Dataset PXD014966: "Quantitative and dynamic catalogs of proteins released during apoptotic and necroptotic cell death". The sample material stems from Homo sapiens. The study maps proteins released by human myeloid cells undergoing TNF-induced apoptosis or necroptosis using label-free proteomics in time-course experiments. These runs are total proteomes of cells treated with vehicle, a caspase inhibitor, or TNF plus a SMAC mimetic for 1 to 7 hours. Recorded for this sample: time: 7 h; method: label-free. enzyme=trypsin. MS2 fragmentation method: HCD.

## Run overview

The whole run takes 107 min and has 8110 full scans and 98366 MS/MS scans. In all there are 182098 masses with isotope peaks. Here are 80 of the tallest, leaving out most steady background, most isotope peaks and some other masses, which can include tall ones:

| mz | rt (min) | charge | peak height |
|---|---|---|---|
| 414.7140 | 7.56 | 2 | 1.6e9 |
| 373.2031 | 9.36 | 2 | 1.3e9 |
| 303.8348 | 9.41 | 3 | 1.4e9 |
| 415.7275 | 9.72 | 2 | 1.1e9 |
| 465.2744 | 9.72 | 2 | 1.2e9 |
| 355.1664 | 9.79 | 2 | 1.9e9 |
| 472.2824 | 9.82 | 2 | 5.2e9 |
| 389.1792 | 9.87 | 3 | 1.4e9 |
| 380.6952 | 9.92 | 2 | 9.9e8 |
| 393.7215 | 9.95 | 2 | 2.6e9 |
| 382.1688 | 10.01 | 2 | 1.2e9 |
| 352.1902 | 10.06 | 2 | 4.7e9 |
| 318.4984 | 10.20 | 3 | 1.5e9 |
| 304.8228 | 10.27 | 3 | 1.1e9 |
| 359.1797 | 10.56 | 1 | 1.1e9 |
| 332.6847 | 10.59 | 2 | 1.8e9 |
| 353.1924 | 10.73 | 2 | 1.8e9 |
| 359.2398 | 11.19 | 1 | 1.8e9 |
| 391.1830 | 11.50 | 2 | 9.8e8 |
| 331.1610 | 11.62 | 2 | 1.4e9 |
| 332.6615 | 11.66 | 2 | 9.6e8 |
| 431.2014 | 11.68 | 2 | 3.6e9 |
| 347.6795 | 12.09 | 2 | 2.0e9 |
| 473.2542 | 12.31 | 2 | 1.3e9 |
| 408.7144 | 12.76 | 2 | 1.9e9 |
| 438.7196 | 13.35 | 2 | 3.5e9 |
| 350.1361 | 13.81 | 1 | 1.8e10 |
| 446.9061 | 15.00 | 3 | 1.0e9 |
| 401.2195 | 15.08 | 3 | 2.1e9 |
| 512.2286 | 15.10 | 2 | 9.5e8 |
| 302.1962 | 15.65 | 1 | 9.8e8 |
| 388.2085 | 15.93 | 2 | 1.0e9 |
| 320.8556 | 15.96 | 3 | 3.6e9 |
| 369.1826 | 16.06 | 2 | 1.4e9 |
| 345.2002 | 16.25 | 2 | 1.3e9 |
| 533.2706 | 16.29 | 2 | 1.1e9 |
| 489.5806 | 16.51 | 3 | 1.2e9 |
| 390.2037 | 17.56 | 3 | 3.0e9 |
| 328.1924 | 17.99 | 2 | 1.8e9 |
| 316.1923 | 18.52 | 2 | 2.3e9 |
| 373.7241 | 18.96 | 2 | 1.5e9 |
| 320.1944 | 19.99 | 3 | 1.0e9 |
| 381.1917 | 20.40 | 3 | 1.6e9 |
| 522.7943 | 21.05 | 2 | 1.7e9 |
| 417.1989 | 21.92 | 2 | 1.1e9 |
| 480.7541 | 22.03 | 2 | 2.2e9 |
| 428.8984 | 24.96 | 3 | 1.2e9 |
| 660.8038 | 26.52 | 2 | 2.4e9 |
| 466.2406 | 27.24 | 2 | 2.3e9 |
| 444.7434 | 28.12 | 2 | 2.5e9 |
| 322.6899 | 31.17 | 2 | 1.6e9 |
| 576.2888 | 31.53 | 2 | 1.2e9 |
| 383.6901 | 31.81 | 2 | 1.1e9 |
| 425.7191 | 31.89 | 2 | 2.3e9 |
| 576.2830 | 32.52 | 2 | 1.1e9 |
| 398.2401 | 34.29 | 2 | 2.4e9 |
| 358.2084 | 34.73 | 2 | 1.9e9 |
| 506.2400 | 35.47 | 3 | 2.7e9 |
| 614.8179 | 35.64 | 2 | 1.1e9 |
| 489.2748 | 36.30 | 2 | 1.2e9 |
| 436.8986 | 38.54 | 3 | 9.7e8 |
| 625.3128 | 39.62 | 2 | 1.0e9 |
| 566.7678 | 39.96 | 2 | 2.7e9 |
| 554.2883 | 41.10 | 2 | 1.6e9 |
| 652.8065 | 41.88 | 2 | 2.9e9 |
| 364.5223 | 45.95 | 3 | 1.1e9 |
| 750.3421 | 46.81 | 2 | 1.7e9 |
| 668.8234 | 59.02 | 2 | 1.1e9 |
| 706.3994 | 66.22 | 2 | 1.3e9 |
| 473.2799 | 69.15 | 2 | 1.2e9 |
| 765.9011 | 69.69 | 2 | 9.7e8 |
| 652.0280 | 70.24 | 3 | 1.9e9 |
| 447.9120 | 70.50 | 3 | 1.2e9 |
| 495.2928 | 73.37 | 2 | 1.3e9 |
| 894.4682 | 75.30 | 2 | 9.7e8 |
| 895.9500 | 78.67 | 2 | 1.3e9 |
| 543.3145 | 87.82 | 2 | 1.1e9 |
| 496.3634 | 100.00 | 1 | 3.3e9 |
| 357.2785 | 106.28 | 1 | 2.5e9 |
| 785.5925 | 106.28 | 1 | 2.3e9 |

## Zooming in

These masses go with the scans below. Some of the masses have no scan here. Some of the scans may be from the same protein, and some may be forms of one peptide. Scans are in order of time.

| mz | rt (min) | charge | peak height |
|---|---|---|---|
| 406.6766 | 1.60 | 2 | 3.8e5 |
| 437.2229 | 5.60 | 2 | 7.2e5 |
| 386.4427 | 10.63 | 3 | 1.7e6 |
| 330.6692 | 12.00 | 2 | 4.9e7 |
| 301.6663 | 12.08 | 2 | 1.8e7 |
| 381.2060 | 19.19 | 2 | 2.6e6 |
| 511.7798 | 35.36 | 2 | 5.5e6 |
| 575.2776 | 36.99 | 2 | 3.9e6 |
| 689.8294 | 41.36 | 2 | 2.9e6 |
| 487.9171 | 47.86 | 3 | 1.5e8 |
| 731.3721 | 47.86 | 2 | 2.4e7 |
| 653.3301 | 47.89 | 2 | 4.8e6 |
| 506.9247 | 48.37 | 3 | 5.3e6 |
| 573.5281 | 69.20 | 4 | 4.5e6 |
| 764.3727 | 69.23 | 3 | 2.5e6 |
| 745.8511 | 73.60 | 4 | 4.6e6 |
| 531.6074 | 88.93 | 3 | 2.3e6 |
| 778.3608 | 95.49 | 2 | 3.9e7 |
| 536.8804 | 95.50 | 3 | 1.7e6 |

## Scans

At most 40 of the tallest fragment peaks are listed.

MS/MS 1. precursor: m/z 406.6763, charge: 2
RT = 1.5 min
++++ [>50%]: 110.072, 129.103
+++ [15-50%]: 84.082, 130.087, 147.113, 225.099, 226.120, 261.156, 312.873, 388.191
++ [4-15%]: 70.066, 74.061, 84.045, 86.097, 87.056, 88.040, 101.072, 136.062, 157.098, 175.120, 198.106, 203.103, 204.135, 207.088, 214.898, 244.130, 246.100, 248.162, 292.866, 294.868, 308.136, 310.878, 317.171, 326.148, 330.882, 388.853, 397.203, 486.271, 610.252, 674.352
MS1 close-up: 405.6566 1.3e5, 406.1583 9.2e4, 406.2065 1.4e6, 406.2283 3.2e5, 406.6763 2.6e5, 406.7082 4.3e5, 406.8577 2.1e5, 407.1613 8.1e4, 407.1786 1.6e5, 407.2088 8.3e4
Peak assignments: 74.061 a1, 84.082 immonium K-NH3, 88.040 immonium D, 129.103 y1-H2O, 130.087 y1-NH3, 147.113 y1, 203.103 b2, 248.162 y2, 610.252 y5
ID: TTSC(+57.02)DTK
Estimated confidence: 0.90
From: C-type mannose receptor 2 (MRC2, Q9UBG0)

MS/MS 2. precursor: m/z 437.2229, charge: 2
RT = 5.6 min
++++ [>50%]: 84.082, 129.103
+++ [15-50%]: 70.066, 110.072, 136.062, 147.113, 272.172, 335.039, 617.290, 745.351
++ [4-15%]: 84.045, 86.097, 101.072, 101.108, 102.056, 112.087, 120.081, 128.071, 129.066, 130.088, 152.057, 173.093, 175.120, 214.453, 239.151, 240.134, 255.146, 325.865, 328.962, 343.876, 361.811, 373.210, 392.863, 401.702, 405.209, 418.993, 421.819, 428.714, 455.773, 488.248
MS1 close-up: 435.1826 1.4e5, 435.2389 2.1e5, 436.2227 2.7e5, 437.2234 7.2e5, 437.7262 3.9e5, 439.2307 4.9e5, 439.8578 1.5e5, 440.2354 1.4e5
Peak assignments: 70.066 immonium P, 84.045 immonium E-H2O, 84.082 immonium K-NH3, 101.072 immonium Q, 101.108 a1, 102.056 immonium E, 112.087 immonium R-NH3, 175.120 y1, 239.151 b2-H2O, 240.134 b2-NH3, 255.146 y2-NH3, 272.172 y2, 428.714 parent-NH3++, 488.248 y4, 617.290 y5, 745.351 y6
ID: KQESEPR
Estimated confidence: 0.99
From: Etoposide-induced protein 2.4 homolog (EI24, O14681)

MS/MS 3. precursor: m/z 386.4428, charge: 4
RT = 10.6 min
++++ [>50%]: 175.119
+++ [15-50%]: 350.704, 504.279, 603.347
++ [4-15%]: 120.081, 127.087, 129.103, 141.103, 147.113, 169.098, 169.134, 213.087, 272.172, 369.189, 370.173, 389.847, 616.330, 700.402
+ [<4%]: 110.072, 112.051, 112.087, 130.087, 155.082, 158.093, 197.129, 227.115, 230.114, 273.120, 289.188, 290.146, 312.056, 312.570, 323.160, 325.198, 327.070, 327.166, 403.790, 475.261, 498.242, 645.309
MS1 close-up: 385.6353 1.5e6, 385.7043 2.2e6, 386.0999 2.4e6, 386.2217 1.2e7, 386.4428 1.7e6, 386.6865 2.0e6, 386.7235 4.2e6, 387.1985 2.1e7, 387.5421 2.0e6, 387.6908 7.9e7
Peak assignments: no ion series assigned
ID: unidentified

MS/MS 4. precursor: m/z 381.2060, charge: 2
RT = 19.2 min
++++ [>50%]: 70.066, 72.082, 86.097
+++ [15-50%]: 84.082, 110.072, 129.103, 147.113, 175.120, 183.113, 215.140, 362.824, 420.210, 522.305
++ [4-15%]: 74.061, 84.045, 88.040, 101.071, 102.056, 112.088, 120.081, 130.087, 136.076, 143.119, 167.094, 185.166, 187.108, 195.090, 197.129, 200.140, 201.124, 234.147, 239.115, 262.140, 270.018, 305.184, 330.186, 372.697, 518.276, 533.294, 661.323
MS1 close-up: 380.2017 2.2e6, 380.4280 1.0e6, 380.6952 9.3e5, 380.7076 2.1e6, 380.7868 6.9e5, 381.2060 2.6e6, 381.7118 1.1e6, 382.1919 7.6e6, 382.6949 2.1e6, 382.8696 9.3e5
Peak assignments: 72.082 immonium V, 84.045 immonium E-H2O, 84.082 immonium K-NH3, 86.097 immonium L/I, 88.040 immonium D, 102.056 a1, 129.103 y1-H2O, 130.087 y1-NH3, 147.113 y1, 201.124 a2, 234.147 y2, 305.184 y3, 372.697 parent-NH3++, 420.210 y4, 533.294 y5
ID: EVLDASK
Estimated confidence: 0.95
From: Signal transducer and activator of transcription 2 (STAT2, P52630)

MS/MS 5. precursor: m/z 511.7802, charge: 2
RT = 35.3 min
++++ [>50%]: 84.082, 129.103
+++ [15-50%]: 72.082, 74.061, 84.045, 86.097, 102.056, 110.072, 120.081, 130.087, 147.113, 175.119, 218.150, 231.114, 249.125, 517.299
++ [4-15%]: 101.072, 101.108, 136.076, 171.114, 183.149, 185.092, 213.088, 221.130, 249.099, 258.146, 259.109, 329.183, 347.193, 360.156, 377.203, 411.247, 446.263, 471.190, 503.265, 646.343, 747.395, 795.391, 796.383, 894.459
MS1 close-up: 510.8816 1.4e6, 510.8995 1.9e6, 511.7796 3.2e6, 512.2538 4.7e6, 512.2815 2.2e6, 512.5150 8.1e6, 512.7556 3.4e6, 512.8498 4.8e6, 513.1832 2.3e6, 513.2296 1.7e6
Peak assignments: 72.082 immonium V, 74.061 immonium T, 84.045 immonium E-H2O, 84.082 immonium K-NH3, 86.097 immonium L/I, 101.108 a1, 102.056 immonium E, 129.103 y1-H2O, 130.087 y1-NH3, 147.113 y1, 258.146 y2-H2O, 377.203 y3, 503.265 parent-NH3++, 795.391 y6, 894.459 y7
ID: KVDW(+3.99)LTEK
Estimated confidence: 0.30
From: Eukaryotic initiation factor 4A-I (EIF4A1, P60842) (or a close relative), if the peptide is right

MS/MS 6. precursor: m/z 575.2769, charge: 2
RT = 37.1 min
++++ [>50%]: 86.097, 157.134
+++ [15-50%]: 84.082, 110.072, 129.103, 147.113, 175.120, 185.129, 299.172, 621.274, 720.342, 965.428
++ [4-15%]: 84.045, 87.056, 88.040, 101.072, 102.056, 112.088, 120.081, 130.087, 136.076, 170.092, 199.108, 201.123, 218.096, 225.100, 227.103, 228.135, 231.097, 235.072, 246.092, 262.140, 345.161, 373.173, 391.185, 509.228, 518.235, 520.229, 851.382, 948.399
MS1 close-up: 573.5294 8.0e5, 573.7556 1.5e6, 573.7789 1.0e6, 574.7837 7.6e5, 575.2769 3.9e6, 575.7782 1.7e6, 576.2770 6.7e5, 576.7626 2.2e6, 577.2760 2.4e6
Peak assignments: 84.045 immonium E-H2O, 84.082 immonium K-NH3, 86.097 immonium L/I, 87.056 immonium N, 88.040 immonium D, 102.056 immonium E, 129.103 y1-H2O, 130.087 y1-NH3, 147.113 y1, 157.134 a2, 185.129 b2, 201.123 VT internal, 218.096 NM-CO internal, 228.135 IN internal, 231.097 TE internal, 246.092 NM internal, 262.140 y2, 299.172 b3, 345.161 NMV internal, 373.173 y3-H2O, 391.185 y3, 520.229 y4, 621.274 y5, 720.342 y6, 851.382 y7, 948.399 y8-NH3, 965.428 y8
ID: AINMVTEEDK
Estimated confidence: 0.99
From: Eukaryotic initiation factor 4A-I (EIF4A1, P60842)

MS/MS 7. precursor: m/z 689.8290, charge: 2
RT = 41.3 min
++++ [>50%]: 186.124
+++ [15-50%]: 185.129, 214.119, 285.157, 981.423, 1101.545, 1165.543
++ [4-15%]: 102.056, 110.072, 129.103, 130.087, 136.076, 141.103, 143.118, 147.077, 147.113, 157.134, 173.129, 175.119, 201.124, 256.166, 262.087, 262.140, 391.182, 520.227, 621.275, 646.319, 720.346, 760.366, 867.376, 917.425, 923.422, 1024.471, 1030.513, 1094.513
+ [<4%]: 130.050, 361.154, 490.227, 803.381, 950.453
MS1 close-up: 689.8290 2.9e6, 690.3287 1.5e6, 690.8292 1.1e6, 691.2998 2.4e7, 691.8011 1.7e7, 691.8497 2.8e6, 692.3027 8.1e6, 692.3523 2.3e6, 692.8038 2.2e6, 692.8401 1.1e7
Compared with scan 6, the neutral mass is about 229.10 Da heavier. The peaks in common include scan 6's y1, y2, y3, y4, y5 and y6.
Peak assignments: 102.056 immonium E, 129.103 y1-H2O, 130.087 y1-NH3, 147.113 y1, 157.134 AI-CO internal, 173.129 VT-CO internal, 185.129 AI internal, 186.124 a2, 201.124 VT internal, 214.119 b2, 262.087 NM(+15.99) internal, 262.140 y2, 285.157 b3, 361.154 NM(+15.99)V internal, 391.182 y3, 520.227 y4, 621.275 y5, 720.346 y6, 803.381 y7-CH4SO, 867.376 y7, 917.425 y8-CH4SO, 981.423 y8, 1030.513 y9-CH4SO, 1094.513 y9, 1101.545 y10-CH4SO, 1165.543 y10
ID: (+57.02)-GVAINM(+15.99)VTEEDK
Estimated confidence: 0.70
From: Eukaryotic initiation factor 4A-I (EIF4A1, P60842), if the peptide is right

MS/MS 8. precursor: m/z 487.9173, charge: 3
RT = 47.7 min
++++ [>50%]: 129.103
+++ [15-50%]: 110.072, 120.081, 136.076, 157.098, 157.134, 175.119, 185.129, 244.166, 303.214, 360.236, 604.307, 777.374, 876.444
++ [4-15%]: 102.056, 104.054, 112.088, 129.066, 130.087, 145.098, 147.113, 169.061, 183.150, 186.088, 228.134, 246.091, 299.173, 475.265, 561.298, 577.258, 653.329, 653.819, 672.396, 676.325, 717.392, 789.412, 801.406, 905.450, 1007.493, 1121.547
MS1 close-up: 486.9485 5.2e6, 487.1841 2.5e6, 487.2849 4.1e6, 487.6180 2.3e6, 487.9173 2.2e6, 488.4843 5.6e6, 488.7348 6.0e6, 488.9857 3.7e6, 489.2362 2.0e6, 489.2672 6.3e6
Peak assignments: 102.056 immonium E, 104.054 immonium M, 112.088 immonium R-NH3, 129.103 a2, 157.098 b2, 157.134 AI-CO internal, 175.119 y1, 185.129 AI internal, 228.134 b3, 246.091 NM internal, 299.173 AIN internal, 303.214 y2, 653.329 y11++, 676.325 y5, 777.374 y6, 876.444 y7, 1007.493 y8
ID: GVAINMVTEEDKR
Estimated confidence: 0.99
From: Eukaryotic initiation factor 4A-I (EIF4A1, P60842)

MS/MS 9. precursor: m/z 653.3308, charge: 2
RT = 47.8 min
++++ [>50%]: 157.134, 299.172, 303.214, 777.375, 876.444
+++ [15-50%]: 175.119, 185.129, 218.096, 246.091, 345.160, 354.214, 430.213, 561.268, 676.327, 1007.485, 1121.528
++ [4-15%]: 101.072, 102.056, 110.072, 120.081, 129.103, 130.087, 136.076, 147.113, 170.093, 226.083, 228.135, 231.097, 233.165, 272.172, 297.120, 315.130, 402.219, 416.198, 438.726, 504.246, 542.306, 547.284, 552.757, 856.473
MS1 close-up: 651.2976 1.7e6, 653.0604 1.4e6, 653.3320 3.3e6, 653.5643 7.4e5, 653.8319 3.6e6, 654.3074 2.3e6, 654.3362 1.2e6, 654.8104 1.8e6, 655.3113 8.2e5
Compared with scan 8, this peptide measures about 156.08 Da lighter. The two peak together, so the shorter may have broken off the longer in the ion source. Recurring here: that scan's y1, y2, y5, y6, y7 and y8.
Peak assignments: 102.056 immonium E, 157.134 a2, 175.119 y1, 185.129 b2, 218.096 NM-CO internal, 228.135 IN internal, 231.097 TE internal, 246.091 NM internal, 299.172 b3, 303.214 y2, 345.160 NMV internal, 402.219 a4, 430.213 b4, 438.726 y7++, 504.246 y8++, 547.284 y4, 552.757 y9-NH3++, 561.268 y9++, 676.327 y5, 777.375 y6, 876.444 y7, 1007.485 y8, 1121.528 y9
ID: AINMVTEEDKR
Estimated confidence: 0.90
From: Eukaryotic initiation factor 4A-I (EIF4A1, P60842)

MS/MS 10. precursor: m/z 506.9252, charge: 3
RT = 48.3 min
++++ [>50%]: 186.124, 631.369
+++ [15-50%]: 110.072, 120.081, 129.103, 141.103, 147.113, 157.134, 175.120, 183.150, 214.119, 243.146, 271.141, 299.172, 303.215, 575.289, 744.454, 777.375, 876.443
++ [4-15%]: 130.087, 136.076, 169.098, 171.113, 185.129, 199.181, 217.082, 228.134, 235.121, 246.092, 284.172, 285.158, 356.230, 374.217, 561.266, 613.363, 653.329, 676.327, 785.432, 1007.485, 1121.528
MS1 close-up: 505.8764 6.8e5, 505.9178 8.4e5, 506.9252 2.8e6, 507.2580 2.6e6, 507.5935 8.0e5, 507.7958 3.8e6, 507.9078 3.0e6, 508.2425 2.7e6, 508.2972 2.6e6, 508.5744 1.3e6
Relative to scan 8, the neutral mass is about 57.02 Da heavier. Shared peaks include that scan's y1, y2, y5, y6, y7, y8 and y11++. Shifted by that mass: that scan's b2 to 214.119, b3 to 285.158.
Peak assignments: 175.120 y1, 186.124 a2, 214.119 b2, 285.158 b3, 299.172 AIN internal, 303.215 y2, 561.266 y9++, 653.329 y11++, 676.327 y5, 777.375 y6, 876.443 y7, 1007.485 y8, 1121.528 y9
ID: (+57.02)-GVAINMVTEEDKR
Estimated confidence: 0.65
From: Eukaryotic initiation factor 4A-I (EIF4A1, P60842), if the peptide is right

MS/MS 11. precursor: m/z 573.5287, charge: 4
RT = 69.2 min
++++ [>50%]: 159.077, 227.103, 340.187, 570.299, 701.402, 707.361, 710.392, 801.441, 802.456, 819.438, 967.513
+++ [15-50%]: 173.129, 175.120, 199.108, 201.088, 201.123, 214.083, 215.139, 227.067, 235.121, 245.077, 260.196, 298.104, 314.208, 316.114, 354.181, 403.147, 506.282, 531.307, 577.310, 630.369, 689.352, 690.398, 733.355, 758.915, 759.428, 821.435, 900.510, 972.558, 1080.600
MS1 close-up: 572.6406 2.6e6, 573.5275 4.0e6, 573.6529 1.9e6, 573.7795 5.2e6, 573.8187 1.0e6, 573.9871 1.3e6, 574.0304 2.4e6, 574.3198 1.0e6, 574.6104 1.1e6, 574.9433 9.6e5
Peak assignments: 159.077 b2, 201.123 y2-NH3, 298.104 AED-H2O internal, 316.114 AED internal, 340.187 PEL internal, 354.181 y7++, 403.147 b4, 506.282 y14+++, 570.299 y6, 689.352 y7-H2O, 707.361 y7, 710.392 y13++, 758.915 y14++, 967.513 y9, 1080.600 y10
ID: SAEDAEDGPPELLFIHGGHTAK
Estimated confidence: 0.90
From: Histone-binding protein RBBP7 (RBBP7, Q16576)

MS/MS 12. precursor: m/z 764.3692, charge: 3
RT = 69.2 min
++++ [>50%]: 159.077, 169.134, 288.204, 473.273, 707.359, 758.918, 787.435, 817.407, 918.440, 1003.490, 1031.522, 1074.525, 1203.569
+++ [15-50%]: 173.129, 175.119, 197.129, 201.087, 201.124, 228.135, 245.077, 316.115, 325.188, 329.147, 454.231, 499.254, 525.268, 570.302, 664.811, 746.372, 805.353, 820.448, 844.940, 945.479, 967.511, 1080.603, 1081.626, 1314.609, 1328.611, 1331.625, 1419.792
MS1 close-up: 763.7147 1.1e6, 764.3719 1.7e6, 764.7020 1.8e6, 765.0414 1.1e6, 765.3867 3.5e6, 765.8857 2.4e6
The same neutral mass as scan 11, in a different charge state and at about the same time. Recurring here: that scan's b2, y6, y7, y9, y10 and y14++.
Peak assignments: 159.077 b2, 201.124 y2-NH3, 316.115 AED internal, 570.302 y6, 707.359 y7, 758.918 y14++, 787.435 y15++, 820.448 y8, 844.940 y16++, 918.440 b18++, 967.511 y9, 1080.603 y10, 1419.792 y13
ID: SAEDAEDGPPELLFIHGGHTAK
Estimated confidence: 0.99
From: Histone-binding protein RBBP7 (RBBP7, Q16576)

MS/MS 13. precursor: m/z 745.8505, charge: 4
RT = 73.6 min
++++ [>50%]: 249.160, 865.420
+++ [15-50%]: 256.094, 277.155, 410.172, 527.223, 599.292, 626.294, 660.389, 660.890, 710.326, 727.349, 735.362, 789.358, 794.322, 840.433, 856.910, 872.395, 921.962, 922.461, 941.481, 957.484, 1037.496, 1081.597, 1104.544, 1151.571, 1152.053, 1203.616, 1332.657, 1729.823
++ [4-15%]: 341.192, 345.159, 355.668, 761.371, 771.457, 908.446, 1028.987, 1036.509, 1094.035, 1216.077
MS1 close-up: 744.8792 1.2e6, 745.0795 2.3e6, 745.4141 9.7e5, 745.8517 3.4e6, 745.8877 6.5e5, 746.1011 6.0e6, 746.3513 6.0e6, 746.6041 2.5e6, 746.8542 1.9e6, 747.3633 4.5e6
Peak assignments: 249.160 a2, 277.155 b2, 341.192 y3, 345.159 LC(+57.02)A internal, 355.668 y7-NH3++, 527.223 PYHE internal, 599.292 y6, 626.294 PYHEV internal, 710.326 y7-NH3, 727.349 y7, 735.362 y13++, 789.358 PYHEVY internal, 794.322 b7, 840.433 y8, 856.910 y15-NH3++, 865.420 y15++, 921.962 y16++, 922.461 y16++ isotope, 941.481 y9, 957.484 y17++, 1028.987 y18-NH3++, 1037.496 y18++, 1094.035 y19++, 1104.544 y10, 1203.616 y11, 1216.077 y21++, 1332.657 y12, 1729.823 y15
ID: IYGSEEDLC(+57.02)ALPYHEVYTIQGNSHGK
Estimated confidence: 0.99
From: C-type mannose receptor 2 (MRC2, Q9UBG0)

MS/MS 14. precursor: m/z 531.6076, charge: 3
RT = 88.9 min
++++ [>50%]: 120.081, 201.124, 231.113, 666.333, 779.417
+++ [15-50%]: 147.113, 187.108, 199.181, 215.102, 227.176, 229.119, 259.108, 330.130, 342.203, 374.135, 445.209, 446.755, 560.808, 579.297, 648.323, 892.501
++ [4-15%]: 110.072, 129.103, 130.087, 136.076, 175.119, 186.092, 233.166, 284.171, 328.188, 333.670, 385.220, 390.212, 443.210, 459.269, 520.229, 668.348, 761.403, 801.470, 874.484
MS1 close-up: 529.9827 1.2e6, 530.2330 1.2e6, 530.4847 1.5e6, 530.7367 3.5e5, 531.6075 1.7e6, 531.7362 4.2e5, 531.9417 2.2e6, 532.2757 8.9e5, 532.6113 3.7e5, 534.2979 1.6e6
Peak assignments: 110.072 immonium H, 120.081 immonium F, 129.103 y1-H2O, 130.087 y1-NH3, 147.113 y1, 187.108 DV-CO internal, 199.181 IL-CO internal, 201.124 IS internal, 215.102 DV internal, 227.176 IL internal, 229.119 DI internal, 231.113 a2, 259.108 b2, 284.171 y2, 328.188 VDI internal, 330.130 DVD internal, 333.670 y6++, 342.203 DIL internal, 374.135 b3, 385.220 y3, 390.212 y7++, 446.755 y8++, 560.808 y10++, 579.297 y5, 648.323 y6-H2O, 666.333 y6, 761.403 y7-H2O, 779.417 y7, 874.484 y8-H2O, 892.501 y8
ID: (-17.03)-QFDVDILISGHTHK
Estimated confidence: 0.99
From: Vacuolar protein sorting-associated protein 29 (VPS29, Q9UBQ0)

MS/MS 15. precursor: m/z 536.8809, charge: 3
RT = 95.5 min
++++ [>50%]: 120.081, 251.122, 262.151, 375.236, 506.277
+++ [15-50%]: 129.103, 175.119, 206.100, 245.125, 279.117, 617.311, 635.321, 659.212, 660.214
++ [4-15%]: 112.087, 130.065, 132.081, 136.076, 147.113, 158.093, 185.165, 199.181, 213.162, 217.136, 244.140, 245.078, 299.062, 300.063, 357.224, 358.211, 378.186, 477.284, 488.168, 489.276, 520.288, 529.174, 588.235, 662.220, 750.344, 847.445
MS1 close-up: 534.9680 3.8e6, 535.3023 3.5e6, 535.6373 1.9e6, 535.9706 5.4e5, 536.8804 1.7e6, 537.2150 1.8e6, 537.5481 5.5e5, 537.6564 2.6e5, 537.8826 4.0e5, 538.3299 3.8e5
Peak assignments: 112.087 immonium R-NH3, 120.081 immonium F, 158.093 y1-NH3, 175.119 y1, 185.165 VL-CO internal, 213.162 VL internal, 244.140 y2-H2O, 245.078 DE internal, 245.125 y2-NH3, 251.122 a2, 262.151 y2, 279.117 b2, 357.224 y3-H2O, 358.211 y3-NH3, 375.236 y3, 378.186 b3, 506.277 y4, 617.311 y5-H2O, 635.321 y5, 659.212 b5, 750.344 y6
ID: MFVLDEADEMLSR with an iron(III) ion in place of three protons (+52.911 Da); the site is not settled
Estimated confidence: 0.90
From: Eukaryotic initiation factor 4A-I (EIF4A1, P60842) (or a close relative)

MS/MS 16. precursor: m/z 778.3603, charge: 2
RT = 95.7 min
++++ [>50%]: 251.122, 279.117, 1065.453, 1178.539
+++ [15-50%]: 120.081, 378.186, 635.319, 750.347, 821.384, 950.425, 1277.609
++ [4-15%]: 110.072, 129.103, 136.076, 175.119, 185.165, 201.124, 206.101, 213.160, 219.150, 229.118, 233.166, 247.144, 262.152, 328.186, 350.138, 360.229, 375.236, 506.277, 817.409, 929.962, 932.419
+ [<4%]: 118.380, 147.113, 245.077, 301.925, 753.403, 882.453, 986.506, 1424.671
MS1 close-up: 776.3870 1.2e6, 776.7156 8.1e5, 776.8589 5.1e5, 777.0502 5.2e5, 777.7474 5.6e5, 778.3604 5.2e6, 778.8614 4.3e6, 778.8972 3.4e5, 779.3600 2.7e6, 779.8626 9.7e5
Relative to scan 15, this peptide measures about 52.91 Da lighter. Shared peaks include that scan's b2, b3, y1, y2, y3, y4, y5 and y6.
Peak assignments: 120.081 immonium F, 175.119 y1, 185.165 VL-CO internal, 201.124 LS internal, 213.160 VL internal, 219.150 FV-CO internal, 229.118 LD internal, 245.077 DE internal, 247.144 FV internal, 251.122 a2, 262.152 y2, 279.117 b2, 328.186 VLD internal, 360.229 FVL internal, 375.236 y3, 378.186 b3, 506.277 y4, 635.319 y5, 750.347 y6, 821.384 y7, 932.419 y8-H2O, 950.425 y8, 1065.453 y9, 1178.539 y10, 1277.609 y11, 1424.671 y12
ID: MFVLDEADEMLSR
Estimated confidence: 0.99
From: Eukaryotic initiation factor 4A-I (EIF4A1, P60842) (or a close relative)

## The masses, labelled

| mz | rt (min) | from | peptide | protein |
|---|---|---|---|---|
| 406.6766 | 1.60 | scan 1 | TTSC(+57.02)DTK | MRC2 |
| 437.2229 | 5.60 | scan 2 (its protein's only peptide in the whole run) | KQESEPR | EI24 (rests on one peptide) |
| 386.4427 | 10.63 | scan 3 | no label | - |
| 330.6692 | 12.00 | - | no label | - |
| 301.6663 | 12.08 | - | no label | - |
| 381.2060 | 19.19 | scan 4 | EVLDASK | STAT2 |
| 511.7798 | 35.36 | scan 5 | KVDW(+3.99)LTEK (only a guess) | EIF4A1 (or a close relative), if the peptide is right |
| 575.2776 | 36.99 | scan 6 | AINMVTEEDK | EIF4A1 |
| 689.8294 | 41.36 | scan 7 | (+57.02)-GVAINM(+15.99)VTEEDK (uncertain) | EIF4A1, if the peptide is right |
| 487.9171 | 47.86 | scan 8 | GVAINMVTEEDKR | EIF4A1 |
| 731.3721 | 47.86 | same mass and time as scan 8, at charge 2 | GVAINMVTEEDKR | EIF4A1 |
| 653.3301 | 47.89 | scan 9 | AINMVTEEDKR | EIF4A1 |
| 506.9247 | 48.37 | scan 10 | (+57.02)-GVAINMVTEEDKR (uncertain) | EIF4A1, if the peptide is right |
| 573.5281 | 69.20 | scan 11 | SAEDAEDGPPELLFIHGGHTAK | RBBP7 |
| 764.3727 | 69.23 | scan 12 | SAEDAEDGPPELLFIHGGHTAK | RBBP7 |
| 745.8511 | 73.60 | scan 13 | IYGSEEDLC(+57.02)ALPYHEVYTIQGNSHGK | MRC2 |
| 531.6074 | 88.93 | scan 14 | (-17.03)-QFDVDILISGHTHK | VPS29 |
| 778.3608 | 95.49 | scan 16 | MFVLDEADEMLSR | EIF4A1 (or a close relative) |
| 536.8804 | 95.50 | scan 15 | MFVLDEADEMLSR and an iron(III) ion in place of three protons (+52.911 Da), position not fixed by the fragments | EIF4A1 (or a close relative) |

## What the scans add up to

- Scans 1 and 13: 2 peptides of C-type mannose receptor 2 (MRC2, Q9UBG0). These scans cover residues 160-185 and 1231-1237 of its 1479 residues.
- Scans 6, 8, 9, 15 and 16: 4 peptides of Eukaryotic initiation factor 4A-I (EIF4A1, P60842). These scans cover residues 178-190 and 370-382 of its 406 residues. 1 of the peptides could also come from a close relative. Scans 5, 7 and 10 may belong here too.